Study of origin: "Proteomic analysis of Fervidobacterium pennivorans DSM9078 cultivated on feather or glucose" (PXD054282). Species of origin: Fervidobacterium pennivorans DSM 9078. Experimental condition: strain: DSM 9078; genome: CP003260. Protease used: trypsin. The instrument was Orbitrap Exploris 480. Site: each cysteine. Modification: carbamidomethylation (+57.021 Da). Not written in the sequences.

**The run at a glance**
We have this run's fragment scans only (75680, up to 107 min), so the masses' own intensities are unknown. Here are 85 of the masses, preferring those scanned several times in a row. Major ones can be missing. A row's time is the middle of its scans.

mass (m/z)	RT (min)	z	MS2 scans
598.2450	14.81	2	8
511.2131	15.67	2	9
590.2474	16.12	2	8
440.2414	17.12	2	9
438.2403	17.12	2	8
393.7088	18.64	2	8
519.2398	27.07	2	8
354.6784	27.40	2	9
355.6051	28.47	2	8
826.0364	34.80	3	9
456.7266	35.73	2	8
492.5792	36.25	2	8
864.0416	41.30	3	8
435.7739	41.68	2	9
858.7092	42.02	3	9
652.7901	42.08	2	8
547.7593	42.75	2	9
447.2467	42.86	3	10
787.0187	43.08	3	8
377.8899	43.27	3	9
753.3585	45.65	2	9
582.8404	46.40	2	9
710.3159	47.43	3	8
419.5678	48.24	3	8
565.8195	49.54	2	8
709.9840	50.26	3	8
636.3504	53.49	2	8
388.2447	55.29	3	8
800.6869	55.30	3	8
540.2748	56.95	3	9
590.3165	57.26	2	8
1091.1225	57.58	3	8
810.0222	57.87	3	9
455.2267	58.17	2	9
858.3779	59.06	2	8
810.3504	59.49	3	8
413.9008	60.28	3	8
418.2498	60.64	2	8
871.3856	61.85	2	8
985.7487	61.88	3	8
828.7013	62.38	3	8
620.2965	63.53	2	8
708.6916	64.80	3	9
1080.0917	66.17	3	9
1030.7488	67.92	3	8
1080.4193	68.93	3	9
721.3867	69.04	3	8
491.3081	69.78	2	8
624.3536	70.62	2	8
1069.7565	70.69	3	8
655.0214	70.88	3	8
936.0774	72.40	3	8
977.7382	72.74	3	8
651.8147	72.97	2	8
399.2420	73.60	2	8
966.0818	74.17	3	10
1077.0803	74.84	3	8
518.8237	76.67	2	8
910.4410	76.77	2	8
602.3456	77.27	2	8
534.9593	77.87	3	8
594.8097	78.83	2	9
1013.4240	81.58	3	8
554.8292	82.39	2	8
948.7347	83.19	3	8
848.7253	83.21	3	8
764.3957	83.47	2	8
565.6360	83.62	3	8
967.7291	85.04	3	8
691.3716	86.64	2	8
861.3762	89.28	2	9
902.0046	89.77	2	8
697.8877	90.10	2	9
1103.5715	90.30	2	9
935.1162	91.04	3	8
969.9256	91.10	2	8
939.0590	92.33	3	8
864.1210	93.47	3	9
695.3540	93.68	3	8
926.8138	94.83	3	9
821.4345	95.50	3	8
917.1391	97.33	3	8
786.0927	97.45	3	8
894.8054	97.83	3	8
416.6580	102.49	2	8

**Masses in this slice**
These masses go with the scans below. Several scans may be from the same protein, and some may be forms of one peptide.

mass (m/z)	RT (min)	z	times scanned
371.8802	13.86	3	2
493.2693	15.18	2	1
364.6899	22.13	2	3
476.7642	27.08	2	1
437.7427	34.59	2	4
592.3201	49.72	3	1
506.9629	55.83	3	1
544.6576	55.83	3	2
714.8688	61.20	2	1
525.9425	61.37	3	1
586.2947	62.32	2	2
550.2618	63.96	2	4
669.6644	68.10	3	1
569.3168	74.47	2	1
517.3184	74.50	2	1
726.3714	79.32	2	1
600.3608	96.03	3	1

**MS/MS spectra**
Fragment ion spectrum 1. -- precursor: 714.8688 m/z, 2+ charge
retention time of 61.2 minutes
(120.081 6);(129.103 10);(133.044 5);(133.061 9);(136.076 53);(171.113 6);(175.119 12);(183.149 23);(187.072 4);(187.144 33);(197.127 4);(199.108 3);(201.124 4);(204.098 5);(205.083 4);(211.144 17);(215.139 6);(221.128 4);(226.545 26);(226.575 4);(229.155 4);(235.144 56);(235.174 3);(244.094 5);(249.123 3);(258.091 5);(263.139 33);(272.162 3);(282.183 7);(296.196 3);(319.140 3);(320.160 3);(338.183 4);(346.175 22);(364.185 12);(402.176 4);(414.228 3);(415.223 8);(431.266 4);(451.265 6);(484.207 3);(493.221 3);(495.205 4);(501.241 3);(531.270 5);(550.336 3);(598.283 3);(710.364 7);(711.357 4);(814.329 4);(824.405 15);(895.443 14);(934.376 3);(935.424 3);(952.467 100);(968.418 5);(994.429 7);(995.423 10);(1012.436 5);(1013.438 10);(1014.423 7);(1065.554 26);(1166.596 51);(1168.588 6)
Explained peaks:
  175.119 y1
  338.183 y2
  451.265 y3
  550.336 y4
  710.364 y5
  824.405 y6
  895.443 y7
  952.467 y8
  1065.554 y9
  1166.596 y10
  263.139 b2
  364.185 b3
  346.175 b3-H2O
  235.144 a2
  171.113 internal-IG
  187.144 internal-TI-CO
  197.127 internal-TI-H2O
  201.124 internal-VT
  215.139 internal-TI
  272.162 internal-TIG
  133.044 immonium C(cam)
  136.076 immonium Y
Proposed peptides:
1. YVTIGANCVIYR, 99%

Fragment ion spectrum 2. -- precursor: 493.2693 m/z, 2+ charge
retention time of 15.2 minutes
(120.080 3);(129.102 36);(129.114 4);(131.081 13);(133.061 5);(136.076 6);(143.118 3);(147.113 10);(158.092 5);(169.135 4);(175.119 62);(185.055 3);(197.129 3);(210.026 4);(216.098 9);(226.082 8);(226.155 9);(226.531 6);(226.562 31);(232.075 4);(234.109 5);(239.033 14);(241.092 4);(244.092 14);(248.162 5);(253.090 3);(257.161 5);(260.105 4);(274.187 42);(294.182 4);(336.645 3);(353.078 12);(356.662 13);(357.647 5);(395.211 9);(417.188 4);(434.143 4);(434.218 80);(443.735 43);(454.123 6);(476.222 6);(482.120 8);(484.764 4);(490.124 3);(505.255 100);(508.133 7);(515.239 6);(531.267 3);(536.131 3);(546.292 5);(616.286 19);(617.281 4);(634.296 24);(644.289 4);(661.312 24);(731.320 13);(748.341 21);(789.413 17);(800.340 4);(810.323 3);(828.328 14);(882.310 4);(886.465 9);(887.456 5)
Explained peaks:
  175.119 y1
  546.292 y4
  661.312 y5
  789.413 y6
  395.211 y6^2
  886.465 y7
  443.735 y7^2
  197.129 b2
  158.092 y1-NH3
  644.289 y5-NH3
  169.135 a2
  484.764 precursor-NH3^2
  129.114 immonium R
Proposed peptides:
1. VPKDEIER, 95%

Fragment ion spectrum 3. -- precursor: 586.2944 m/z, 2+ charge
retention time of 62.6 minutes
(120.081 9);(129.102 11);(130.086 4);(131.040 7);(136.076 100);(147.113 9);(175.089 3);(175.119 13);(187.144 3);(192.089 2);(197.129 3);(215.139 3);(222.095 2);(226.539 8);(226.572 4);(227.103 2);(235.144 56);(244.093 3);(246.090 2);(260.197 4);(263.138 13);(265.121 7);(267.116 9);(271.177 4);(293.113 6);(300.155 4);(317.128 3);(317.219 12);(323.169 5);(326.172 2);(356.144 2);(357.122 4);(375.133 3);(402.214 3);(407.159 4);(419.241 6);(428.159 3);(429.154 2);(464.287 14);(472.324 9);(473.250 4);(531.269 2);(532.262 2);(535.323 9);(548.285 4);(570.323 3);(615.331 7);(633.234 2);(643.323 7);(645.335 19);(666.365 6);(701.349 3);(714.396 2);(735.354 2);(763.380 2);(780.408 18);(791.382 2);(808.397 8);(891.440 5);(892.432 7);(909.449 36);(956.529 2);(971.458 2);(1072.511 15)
Explained peaks:
  147.113 y1
  260.197 y2
  317.219 y3
  464.287 y4
  535.323 y5
  666.365 y6
  780.408 y7
  909.449 y8
  1072.511 y9
  263.138 b2
  129.102 y1-H2O
  130.086 y1-NH3
  763.380 y7-NH3
  891.440 y8-H2O
  235.144 a2
  244.093 internal-EN
  246.090 internal-NM
  265.121 internal-YE-CO
  293.113 internal-YE
  317.128 internal-NMA
  357.122 internal-ENM-H2O
  375.133 internal-ENM
  407.159 internal-YEN
  120.081 immonium F
  136.076 immonium Y
Proposed peptides:
1. VYENMAFGLK, 99%

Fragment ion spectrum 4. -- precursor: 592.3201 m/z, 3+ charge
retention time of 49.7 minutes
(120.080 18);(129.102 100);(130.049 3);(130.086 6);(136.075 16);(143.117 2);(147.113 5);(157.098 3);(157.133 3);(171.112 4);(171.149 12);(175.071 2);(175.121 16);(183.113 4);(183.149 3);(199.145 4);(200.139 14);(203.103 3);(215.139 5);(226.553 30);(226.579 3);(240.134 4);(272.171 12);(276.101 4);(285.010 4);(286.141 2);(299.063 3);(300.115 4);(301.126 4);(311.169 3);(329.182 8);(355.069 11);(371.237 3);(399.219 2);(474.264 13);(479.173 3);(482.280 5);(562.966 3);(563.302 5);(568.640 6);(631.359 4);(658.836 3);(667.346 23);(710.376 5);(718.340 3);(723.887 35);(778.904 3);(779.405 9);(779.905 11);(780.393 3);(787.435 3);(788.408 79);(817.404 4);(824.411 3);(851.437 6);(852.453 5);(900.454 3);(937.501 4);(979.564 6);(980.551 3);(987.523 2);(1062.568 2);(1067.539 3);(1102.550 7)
Explained peaks:
  175.121 y1
  474.264 y4
  718.340 y6
  817.404 y7
  667.346 y11^2
  723.887 y12^2
  788.408 y13^2
  852.453 y14^2
  568.640 y14^3
  200.139 b2
  329.182 b3
  286.141 y5-H2O^2
  658.836 y11-NH3^2
  779.405 y13-H2O^2
  779.905 y13-NH3^2
  183.113 b2-NH3
  311.169 b3-H2O
  143.117 internal-VA-CO
  171.112 internal-VA
  120.080 immonium F
Proposed peptides:
1. AKELFNVRVEDVAER, 99%

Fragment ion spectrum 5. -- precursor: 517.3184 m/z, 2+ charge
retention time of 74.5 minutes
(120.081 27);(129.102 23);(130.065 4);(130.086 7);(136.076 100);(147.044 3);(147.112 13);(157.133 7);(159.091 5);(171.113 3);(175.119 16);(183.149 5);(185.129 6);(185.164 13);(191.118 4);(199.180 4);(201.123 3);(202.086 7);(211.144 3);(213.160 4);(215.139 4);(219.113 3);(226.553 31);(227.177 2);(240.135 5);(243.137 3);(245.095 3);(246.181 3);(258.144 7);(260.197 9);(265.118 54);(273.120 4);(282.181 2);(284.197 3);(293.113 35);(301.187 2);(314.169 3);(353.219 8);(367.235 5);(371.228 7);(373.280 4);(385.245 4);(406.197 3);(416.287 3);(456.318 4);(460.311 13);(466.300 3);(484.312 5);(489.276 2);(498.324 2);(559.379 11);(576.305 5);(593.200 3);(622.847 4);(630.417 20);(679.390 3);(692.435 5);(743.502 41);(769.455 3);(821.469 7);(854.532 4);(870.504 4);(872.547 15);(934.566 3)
Explained peaks:
  147.112 y1
  246.181 y2
  416.287 y4
  692.435 y6
  821.469 y7
  934.566 y8
  213.160 b2
  129.102 y1-H2O
  130.086 y1-NH3
  185.164 a2
  284.197 internal-LGL
  406.197 internal-LEY
  136.076 immonium Y
Proposed peptides:
1. VLEYLGLVK, 98%

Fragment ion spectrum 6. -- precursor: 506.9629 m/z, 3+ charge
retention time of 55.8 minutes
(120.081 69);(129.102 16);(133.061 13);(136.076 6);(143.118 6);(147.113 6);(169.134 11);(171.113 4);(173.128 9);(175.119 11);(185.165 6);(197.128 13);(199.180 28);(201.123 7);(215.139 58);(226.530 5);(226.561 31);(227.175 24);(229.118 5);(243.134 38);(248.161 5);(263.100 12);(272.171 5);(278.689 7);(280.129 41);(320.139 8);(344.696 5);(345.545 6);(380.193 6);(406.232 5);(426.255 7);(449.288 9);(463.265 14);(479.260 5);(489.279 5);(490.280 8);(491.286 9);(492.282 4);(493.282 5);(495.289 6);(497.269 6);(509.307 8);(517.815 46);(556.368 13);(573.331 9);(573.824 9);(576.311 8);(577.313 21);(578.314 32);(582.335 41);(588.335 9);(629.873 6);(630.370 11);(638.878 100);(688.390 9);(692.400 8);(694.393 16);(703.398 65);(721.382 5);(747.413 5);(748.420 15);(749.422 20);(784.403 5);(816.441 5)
Explained peaks:
  175.119 y1
  272.171 y2
  556.368 y4
  278.689 y4^2
  449.288 y7^2
  517.815 y8^2
  582.335 y9^2
  638.878 y10^2
  426.255 y10^3
  703.398 y11^2
  243.134 b2
  573.331 y9-H2O^2
  573.824 y9-NH3^2
  629.873 y10-H2O^2
  630.370 y10-NH3^2
  694.393 y11-H2O^2
  215.139 a2
  199.180 internal-LL-CO
  201.123 internal-LD-CO
  227.175 internal-LL
  229.118 internal-LD
  380.193 internal-IEH
  479.260 internal-HLLD
Proposed peptides:
1. LEIEHLLDRKPR, 99%

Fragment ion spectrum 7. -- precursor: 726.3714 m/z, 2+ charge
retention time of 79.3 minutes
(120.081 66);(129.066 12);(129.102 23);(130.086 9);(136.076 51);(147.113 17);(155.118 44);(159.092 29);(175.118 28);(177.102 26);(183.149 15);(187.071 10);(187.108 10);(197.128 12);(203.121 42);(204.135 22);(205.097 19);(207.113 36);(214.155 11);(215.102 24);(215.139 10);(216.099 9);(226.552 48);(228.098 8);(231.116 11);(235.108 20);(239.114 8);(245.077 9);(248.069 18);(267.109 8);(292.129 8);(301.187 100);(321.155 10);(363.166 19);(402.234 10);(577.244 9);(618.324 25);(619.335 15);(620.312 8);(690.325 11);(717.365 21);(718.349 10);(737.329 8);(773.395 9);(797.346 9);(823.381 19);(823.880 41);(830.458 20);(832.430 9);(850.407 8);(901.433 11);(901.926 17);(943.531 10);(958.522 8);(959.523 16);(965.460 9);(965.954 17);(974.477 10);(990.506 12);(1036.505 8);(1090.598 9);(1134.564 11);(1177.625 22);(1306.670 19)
Explained peaks:
  147.113 y1
  204.135 y2
  301.187 y3
  990.506 y9
  1134.564 y11
  205.097 b2
  129.102 y1-H2O
  130.086 y1-NH3
  187.108 y2-NH3
  177.102 a2
  717.365 precursor-H2O^2
  577.244 internal-PSMNF
  690.325 internal-PSMNFI
  120.081 immonium F
Proposed peptides:
1. GFIGSPSMNFIPGK, 80%

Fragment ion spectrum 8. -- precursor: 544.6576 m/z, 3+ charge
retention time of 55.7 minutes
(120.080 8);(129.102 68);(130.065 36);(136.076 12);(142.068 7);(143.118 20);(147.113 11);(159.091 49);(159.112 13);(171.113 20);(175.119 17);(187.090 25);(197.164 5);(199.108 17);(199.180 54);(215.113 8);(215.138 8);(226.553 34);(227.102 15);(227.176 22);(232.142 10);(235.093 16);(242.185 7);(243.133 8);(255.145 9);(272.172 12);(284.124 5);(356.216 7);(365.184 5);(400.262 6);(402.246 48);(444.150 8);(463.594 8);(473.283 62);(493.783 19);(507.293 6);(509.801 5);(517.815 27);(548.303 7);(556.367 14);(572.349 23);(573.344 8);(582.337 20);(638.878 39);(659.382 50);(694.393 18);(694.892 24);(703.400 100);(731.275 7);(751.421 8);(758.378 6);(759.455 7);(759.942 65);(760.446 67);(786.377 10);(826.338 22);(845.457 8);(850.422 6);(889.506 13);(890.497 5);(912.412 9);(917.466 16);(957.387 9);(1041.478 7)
Against scan 6, the neutral mass is about 113.08 Da heavier. Recurring here: that scan's y1, y2, y4, y8^2, y9^2, y10^2 and y11^2. Moved by the same mass: that scan's b2 to 356.216 (b3 here).
Explained peaks:
  175.119 y1
  272.172 y2
  556.367 y4
  517.815 y8^2
  582.337 y9^2
  638.878 y10^2
  703.400 y11^2
  759.942 y12^2
  227.176 b2
  356.216 b3
  255.145 y2-NH3
  694.393 y11-H2O^2
  694.892 y11-NH3^2
  199.180 a2
  760.446 y12^2 M+1
Proposed peptides:
1. ILEIEHLLDRKPR, 99%
Looks chimeric with: KIPEGCTWSVAGIGR [z=3] - y2 232.142, b2 242.185, y4 402.246, y5 473.283, y6 572.349, y7 659.382, b7 786.377

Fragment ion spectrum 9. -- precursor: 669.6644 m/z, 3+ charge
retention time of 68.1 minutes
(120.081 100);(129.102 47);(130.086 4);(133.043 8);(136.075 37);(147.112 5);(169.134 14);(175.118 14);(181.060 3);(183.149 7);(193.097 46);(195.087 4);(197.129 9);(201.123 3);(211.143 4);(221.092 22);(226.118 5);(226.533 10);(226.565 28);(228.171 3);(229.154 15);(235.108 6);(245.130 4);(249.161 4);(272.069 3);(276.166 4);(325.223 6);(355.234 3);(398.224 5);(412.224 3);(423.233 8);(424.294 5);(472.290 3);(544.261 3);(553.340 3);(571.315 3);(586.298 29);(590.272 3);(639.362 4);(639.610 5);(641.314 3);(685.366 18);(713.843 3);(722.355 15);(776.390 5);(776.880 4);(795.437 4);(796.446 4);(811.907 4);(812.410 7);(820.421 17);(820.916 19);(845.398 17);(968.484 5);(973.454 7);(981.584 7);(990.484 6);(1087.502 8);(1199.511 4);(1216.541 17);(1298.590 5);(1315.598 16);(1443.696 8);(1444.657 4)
Explained peaks:
  175.118 y1
  276.166 y2
  423.233 y3
  586.298 y4
  685.366 y5
  845.398 y6
  973.454 y7
  1087.502 y8
  1216.541 y9
  1315.598 y10
  1443.696 y11
  722.355 y11^2
  820.421 y13^2
  221.092 b2
  1199.511 y9-NH3
  1298.590 y10-NH3
  713.843 y11-NH3^2
  811.907 y13-NH3^2
  193.097 a2
  169.134 internal-PV-CO
  197.129 internal-PV
  228.171 internal-VK
  245.130 internal-FP
  325.223 internal-PVK
  424.294 internal-PVKV
  472.290 internal-FPVK
  120.081 immonium F
  133.043 immonium C(cam)
  136.075 immonium Y
  812.410 y13-NH3^2 M+1
  820.916 y13^2 M+1
Proposed peptides:
1. GYFPVKVENQCVYFTR, 99%

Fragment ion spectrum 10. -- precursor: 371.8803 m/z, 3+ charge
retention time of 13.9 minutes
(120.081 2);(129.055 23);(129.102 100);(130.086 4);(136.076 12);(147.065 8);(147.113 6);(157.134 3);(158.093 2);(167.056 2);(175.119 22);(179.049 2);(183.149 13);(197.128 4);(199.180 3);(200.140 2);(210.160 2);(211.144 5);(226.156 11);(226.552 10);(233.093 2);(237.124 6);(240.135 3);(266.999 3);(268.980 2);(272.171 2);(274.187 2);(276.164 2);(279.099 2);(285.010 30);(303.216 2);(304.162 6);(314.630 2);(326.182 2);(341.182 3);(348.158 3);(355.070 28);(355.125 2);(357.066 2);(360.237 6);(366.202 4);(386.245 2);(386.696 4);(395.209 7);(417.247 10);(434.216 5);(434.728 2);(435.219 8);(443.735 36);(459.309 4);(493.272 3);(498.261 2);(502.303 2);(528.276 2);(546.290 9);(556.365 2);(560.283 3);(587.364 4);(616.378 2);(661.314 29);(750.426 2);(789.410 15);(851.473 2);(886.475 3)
Compared with scan 2, the neutral mass is about 128.10 Da heavier. Recurring here: that scan's y1, y4, y5, y6, y6^2, y7 and y7^2.
Explained peaks:
  175.119 y1
  304.162 y2
  417.247 y3
  546.290 y4
  661.314 y5
  789.410 y6
  395.209 y6^2
  886.475 y7
  443.735 y7^2
  493.272 y8^2
  158.093 y1-NH3
  528.276 y4-H2O
  386.696 y6-NH3^2
  434.728 y7-H2O^2
  435.219 y7-NH3^2
  210.160 b2-H2O
  211.144 b2-NH3
  276.164 b5-NH3^2
  366.202 precursor-NH3^3
  341.182 internal-PKD
Proposed peptides:
1. KVPKDEIER, 99%
Looks chimeric with: MKTYQVGKR [z=3] - y2 303.216, y3 360.237, y5 587.364, y6 750.426, y7 851.473

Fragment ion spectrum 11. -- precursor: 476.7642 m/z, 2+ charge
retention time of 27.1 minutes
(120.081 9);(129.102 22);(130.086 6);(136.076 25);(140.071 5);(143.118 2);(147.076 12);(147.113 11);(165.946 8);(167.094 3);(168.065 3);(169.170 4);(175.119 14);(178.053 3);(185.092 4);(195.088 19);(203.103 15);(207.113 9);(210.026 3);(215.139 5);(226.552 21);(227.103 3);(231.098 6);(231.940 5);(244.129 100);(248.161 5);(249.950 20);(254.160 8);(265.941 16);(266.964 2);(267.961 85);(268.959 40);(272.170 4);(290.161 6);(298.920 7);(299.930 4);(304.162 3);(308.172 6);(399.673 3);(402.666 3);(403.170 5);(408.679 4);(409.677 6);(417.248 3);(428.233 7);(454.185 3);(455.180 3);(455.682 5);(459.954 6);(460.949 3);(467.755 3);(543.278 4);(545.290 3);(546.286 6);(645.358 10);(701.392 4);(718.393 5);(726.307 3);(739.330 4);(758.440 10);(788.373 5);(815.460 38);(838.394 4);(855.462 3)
Explained peaks:
  175.119 y1
  304.162 y2
  417.248 y3
  546.286 y4
  645.358 y5
  758.440 y6
  815.460 y7
  195.088 b2
  308.172 b3
  290.161 b3-H2O
  167.094 a2
  467.755 precursor-H2O^2
Proposed peptides:
1. HGIVELER, 99%

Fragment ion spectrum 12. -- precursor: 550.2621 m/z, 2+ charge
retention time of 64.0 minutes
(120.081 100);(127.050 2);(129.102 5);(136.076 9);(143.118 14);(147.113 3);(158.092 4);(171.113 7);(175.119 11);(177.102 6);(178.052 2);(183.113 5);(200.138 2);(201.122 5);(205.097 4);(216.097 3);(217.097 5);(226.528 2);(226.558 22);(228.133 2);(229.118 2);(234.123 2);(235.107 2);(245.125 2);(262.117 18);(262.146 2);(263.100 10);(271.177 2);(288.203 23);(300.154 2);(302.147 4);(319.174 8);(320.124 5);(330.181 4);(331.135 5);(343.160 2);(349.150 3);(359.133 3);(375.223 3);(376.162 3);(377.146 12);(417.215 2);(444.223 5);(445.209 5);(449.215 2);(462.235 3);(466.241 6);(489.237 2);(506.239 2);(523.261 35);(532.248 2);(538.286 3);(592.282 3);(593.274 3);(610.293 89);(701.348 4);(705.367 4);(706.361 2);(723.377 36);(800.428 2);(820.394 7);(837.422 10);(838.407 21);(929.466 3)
Explained peaks: none
Proposed peptides: unknown

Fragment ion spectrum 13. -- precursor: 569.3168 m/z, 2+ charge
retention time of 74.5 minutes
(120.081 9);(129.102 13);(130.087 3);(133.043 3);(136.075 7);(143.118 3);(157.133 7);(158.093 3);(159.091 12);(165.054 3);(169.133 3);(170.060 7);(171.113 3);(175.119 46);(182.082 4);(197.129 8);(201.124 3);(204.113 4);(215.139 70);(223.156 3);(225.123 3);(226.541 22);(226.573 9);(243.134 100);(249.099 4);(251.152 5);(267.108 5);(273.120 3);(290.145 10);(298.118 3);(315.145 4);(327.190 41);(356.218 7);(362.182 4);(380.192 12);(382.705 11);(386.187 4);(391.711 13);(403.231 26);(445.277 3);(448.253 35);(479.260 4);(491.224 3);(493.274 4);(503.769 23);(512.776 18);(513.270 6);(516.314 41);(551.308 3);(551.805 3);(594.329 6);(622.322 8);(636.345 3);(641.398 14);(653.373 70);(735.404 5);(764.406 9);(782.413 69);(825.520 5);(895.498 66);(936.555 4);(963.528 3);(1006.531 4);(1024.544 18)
Compared with scan 6, this peptide measures about 381.25 Da lighter. Shared peaks include scan 6's b2 and y1. Shifted by that mass, divided by the ion's charge: that scan's y8^2 to 327.190 (y5^2 here), y9^2 to 391.711 (y6^2 here), y10^2 to 448.253 (y7^2 here), y11^2 to 512.776 (y8^2 here).
Explained peaks:
  175.119 y1
  290.145 y2
  403.231 y3
  516.314 y4
  653.373 y5
  327.190 y5^2
  782.413 y6
  391.711 y6^2
  895.498 y7
  448.253 y7^2
  1024.544 y8
  512.776 y8^2
  243.134 b2
  356.218 b3
  622.322 b5
  735.404 b6
  158.093 y1-NH3
  273.120 y2-NH3
  636.345 y5-NH3
  764.406 y6-H2O
  382.705 y6-H2O^2
  1006.531 y8-H2O
  503.769 y8-H2O^2
  225.123 b2-H2O
  215.139 a2
  594.329 a5
  223.156 internal-HL-CO
  249.099 internal-EH-H2O
  251.152 internal-HL
  267.108 internal-EH
  362.182 internal-IEH-H2O
  380.192 internal-IEH
  479.260 internal-HLLD
  493.274 internal-IEHL
Proposed peptides:
1. LEIEHLLDR, 99%

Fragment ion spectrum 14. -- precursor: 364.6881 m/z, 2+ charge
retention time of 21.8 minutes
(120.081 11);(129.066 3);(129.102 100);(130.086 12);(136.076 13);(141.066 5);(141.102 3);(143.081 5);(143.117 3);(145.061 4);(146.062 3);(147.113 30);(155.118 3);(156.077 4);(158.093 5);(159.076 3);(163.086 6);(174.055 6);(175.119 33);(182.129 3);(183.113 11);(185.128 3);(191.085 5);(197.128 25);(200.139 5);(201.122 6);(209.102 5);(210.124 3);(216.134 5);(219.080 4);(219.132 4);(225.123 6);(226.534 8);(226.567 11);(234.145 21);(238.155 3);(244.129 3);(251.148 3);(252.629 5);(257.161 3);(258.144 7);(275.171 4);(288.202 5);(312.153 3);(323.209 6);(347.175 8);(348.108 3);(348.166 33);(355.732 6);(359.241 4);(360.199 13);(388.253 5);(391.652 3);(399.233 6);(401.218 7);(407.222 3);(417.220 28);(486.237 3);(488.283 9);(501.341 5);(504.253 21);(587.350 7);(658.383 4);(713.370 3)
Explained peaks:
  175.119 y1
  360.199 y3
  417.220 y4
  504.253 y5
  252.629 y5^2
  225.123 b2
  312.153 b3
  158.093 y1-NH3
  486.237 y5-H2O
  197.128 a2
  258.144 internal-LSG
Proposed peptides:
1. [Gln->pyro-Glu]-QLSGGQR, 95%

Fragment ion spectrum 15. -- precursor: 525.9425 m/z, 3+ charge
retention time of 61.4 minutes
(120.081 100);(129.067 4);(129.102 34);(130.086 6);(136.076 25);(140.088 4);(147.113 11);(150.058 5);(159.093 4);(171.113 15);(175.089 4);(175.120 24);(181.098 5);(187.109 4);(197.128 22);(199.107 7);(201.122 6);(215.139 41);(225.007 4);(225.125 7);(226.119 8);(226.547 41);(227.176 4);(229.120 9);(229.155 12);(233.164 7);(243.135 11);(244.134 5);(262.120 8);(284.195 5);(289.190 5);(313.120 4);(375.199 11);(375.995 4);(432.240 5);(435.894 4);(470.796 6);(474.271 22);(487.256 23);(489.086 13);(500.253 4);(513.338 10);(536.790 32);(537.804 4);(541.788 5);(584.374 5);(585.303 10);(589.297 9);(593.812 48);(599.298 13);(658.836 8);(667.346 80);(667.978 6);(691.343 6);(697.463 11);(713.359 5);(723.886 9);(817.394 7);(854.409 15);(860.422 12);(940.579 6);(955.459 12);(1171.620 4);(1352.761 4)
Against scan 4, this peptide measures about 199.13 Da lighter. Shared peaks include scan 4's y1, y4, y7, y11^2 and y12^2.
Explained peaks:
  175.120 y1
  375.199 y3
  474.271 y4
  589.297 y5
  817.394 y7
  487.256 y8^2
  536.790 y9^2
  593.812 y10^2
  667.346 y11^2
  723.886 y12^2
  243.135 b2
  229.120 y4-NH3^2
  658.836 y11-NH3^2
  225.125 b2-H2O
  585.303 b5-H2O
  215.139 a2
  171.113 internal-VA
  262.120 internal-FN
  120.081 immonium F
Proposed peptides:
1. ELFNVRVEDVAER, 99%

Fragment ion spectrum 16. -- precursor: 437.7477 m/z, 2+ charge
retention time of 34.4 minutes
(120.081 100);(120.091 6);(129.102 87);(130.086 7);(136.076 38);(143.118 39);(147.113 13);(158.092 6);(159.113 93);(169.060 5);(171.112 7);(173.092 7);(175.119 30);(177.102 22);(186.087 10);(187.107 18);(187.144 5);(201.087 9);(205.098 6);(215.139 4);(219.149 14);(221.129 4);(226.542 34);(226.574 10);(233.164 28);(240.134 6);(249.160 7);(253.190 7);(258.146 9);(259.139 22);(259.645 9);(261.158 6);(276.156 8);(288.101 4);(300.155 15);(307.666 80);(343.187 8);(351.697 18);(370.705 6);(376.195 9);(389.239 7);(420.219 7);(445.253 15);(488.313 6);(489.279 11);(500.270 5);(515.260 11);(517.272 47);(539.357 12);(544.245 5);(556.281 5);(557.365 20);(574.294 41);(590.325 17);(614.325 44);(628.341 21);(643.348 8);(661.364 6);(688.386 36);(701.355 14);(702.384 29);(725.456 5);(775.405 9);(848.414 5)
Explained peaks:
  147.113 y1
  276.156 y2
  389.239 y3
  488.313 y4
  688.386 y6
  187.107 b2
  258.146 b3
  129.102 y1-H2O
  130.086 y1-NH3
  240.134 b3-H2O
  159.113 a2
Proposed peptides:
1. SVAEVLEK, 99%

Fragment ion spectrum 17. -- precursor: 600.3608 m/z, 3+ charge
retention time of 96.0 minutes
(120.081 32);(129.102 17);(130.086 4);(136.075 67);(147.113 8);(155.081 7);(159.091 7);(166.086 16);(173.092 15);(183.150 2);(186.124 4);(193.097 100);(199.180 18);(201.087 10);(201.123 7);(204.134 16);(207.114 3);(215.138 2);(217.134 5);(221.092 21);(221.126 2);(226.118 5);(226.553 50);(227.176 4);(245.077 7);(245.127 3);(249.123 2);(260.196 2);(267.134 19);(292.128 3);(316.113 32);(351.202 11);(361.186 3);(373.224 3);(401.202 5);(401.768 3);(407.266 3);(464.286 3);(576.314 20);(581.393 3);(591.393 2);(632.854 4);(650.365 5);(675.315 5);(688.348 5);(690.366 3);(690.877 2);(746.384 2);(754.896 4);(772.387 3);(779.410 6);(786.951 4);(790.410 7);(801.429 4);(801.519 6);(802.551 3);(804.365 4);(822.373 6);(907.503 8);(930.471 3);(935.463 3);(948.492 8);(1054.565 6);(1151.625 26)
Explained peaks:
  147.113 y1
  260.196 y2
  407.266 y3
  204.134 y3^2
  591.393 y5
  801.519 y7
  786.951 y14^2
  227.176 b2
  129.102 y1-H2O
  130.086 y1-NH3
  199.180 a2
  120.081 immonium F
Proposed peptides:
1. LIAENDKTIPLLAFLK, 90%
Looks chimeric with: GYAEDLPFKEWLFGK [z=3] - b2 221.092, b3 292.128, y3 351.202, y4 464.286, y5 650.365, y6 779.410, y7 907.503, y8 1054.565, y9 1151.625

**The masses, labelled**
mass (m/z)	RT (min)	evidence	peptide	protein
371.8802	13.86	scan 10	KVPKDEIER	Carbohydrate ABC transporter ATP-binding protein, CUT1 family (H9UAK9)
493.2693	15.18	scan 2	VPKDEIER	Carbohydrate ABC transporter ATP-binding protein, CUT1 family (H9UAK9)
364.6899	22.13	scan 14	[Gln->pyro-Glu]-QLSGGQR	Carbohydrate ABC transporter ATP-binding protein, CUT1 family (H9UAK9)
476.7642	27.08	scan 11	HGIVELER	Phenazine biosynthesis protein PhzF family (H9UA65)
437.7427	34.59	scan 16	SVAEVLEK	NADH:ubiquinone oxidoreductase 27 kD subunit (H9UEW6)
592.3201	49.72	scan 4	AKELFNVRVEDVAER	NADH:ubiquinone oxidoreductase 27 kD subunit (H9UEW6)
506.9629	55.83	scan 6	LEIEHLLDRKPR	Carbohydrate ABC transporter ATP-binding protein, CUT1 family (H9UAK9)
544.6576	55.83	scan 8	ILEIEHLLDRKPR	Carbohydrate ABC transporter ATP-binding protein, CUT1 family (H9UAK9)
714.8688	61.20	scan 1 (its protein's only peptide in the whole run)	YVTIGANCVIYR	UDP-3-O-(3-hydroxymyristoyl) glucosamine N-acyltransferase (H9U9W1) (rests on one peptide)
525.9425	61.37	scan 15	ELFNVRVEDVAER	NADH:ubiquinone oxidoreductase 27 kD subunit (H9UEW6)
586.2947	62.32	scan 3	VYENMAFGLK	Carbohydrate ABC transporter ATP-binding protein, CUT1 family (H9UAK9)
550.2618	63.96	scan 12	unknown	-
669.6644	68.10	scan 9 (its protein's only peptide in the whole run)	GYFPVKVENQCVYFTR	Archease protein family (DUF101/UPF0211) (H9UC64) (rests on one peptide)
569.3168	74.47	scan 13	LEIEHLLDR	Carbohydrate ABC transporter ATP-binding protein, CUT1 family (H9UAK9)
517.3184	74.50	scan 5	VLEYLGLVK	Phenazine biosynthesis protein PhzF family (H9UA65)
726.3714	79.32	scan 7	GFIGSPSMNFIPGK (uncertain)	Carbohydrate ABC transporter ATP-binding protein, CUT1 family (H9UAK9), if the peptide is right
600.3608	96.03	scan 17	LIAENDKTIPLLAFLK	NADH:ubiquinone oxidoreductase 27 kD subunit (H9UEW6)

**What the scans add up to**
- Scans 2, 3, 6, 8, 10, 13 and 14: 7 peptides of Carbohydrate ABC transporter ATP-binding protein, CUT1 family (Ferpe_0412, H9UAK9). These scans cover residues 93-102, 105-113 and 121-140 of its 369 residues. Scan 7 may belong here too.
- Scans 4, 15, 16 and 17: 4 peptides of NADH:ubiquinone oxidoreductase 27 kD subunit (Ferpe_2012, H9UEW6). These scans cover residues 8-30 and 34-49 of its 187 residues.
- Scans 5 and 11: 2 peptides of Phenazine biosynthesis protein PhzF family (Ferpe_0262, H9UA65). These scans cover residues 82-90 and 239-246 of its 292 residues.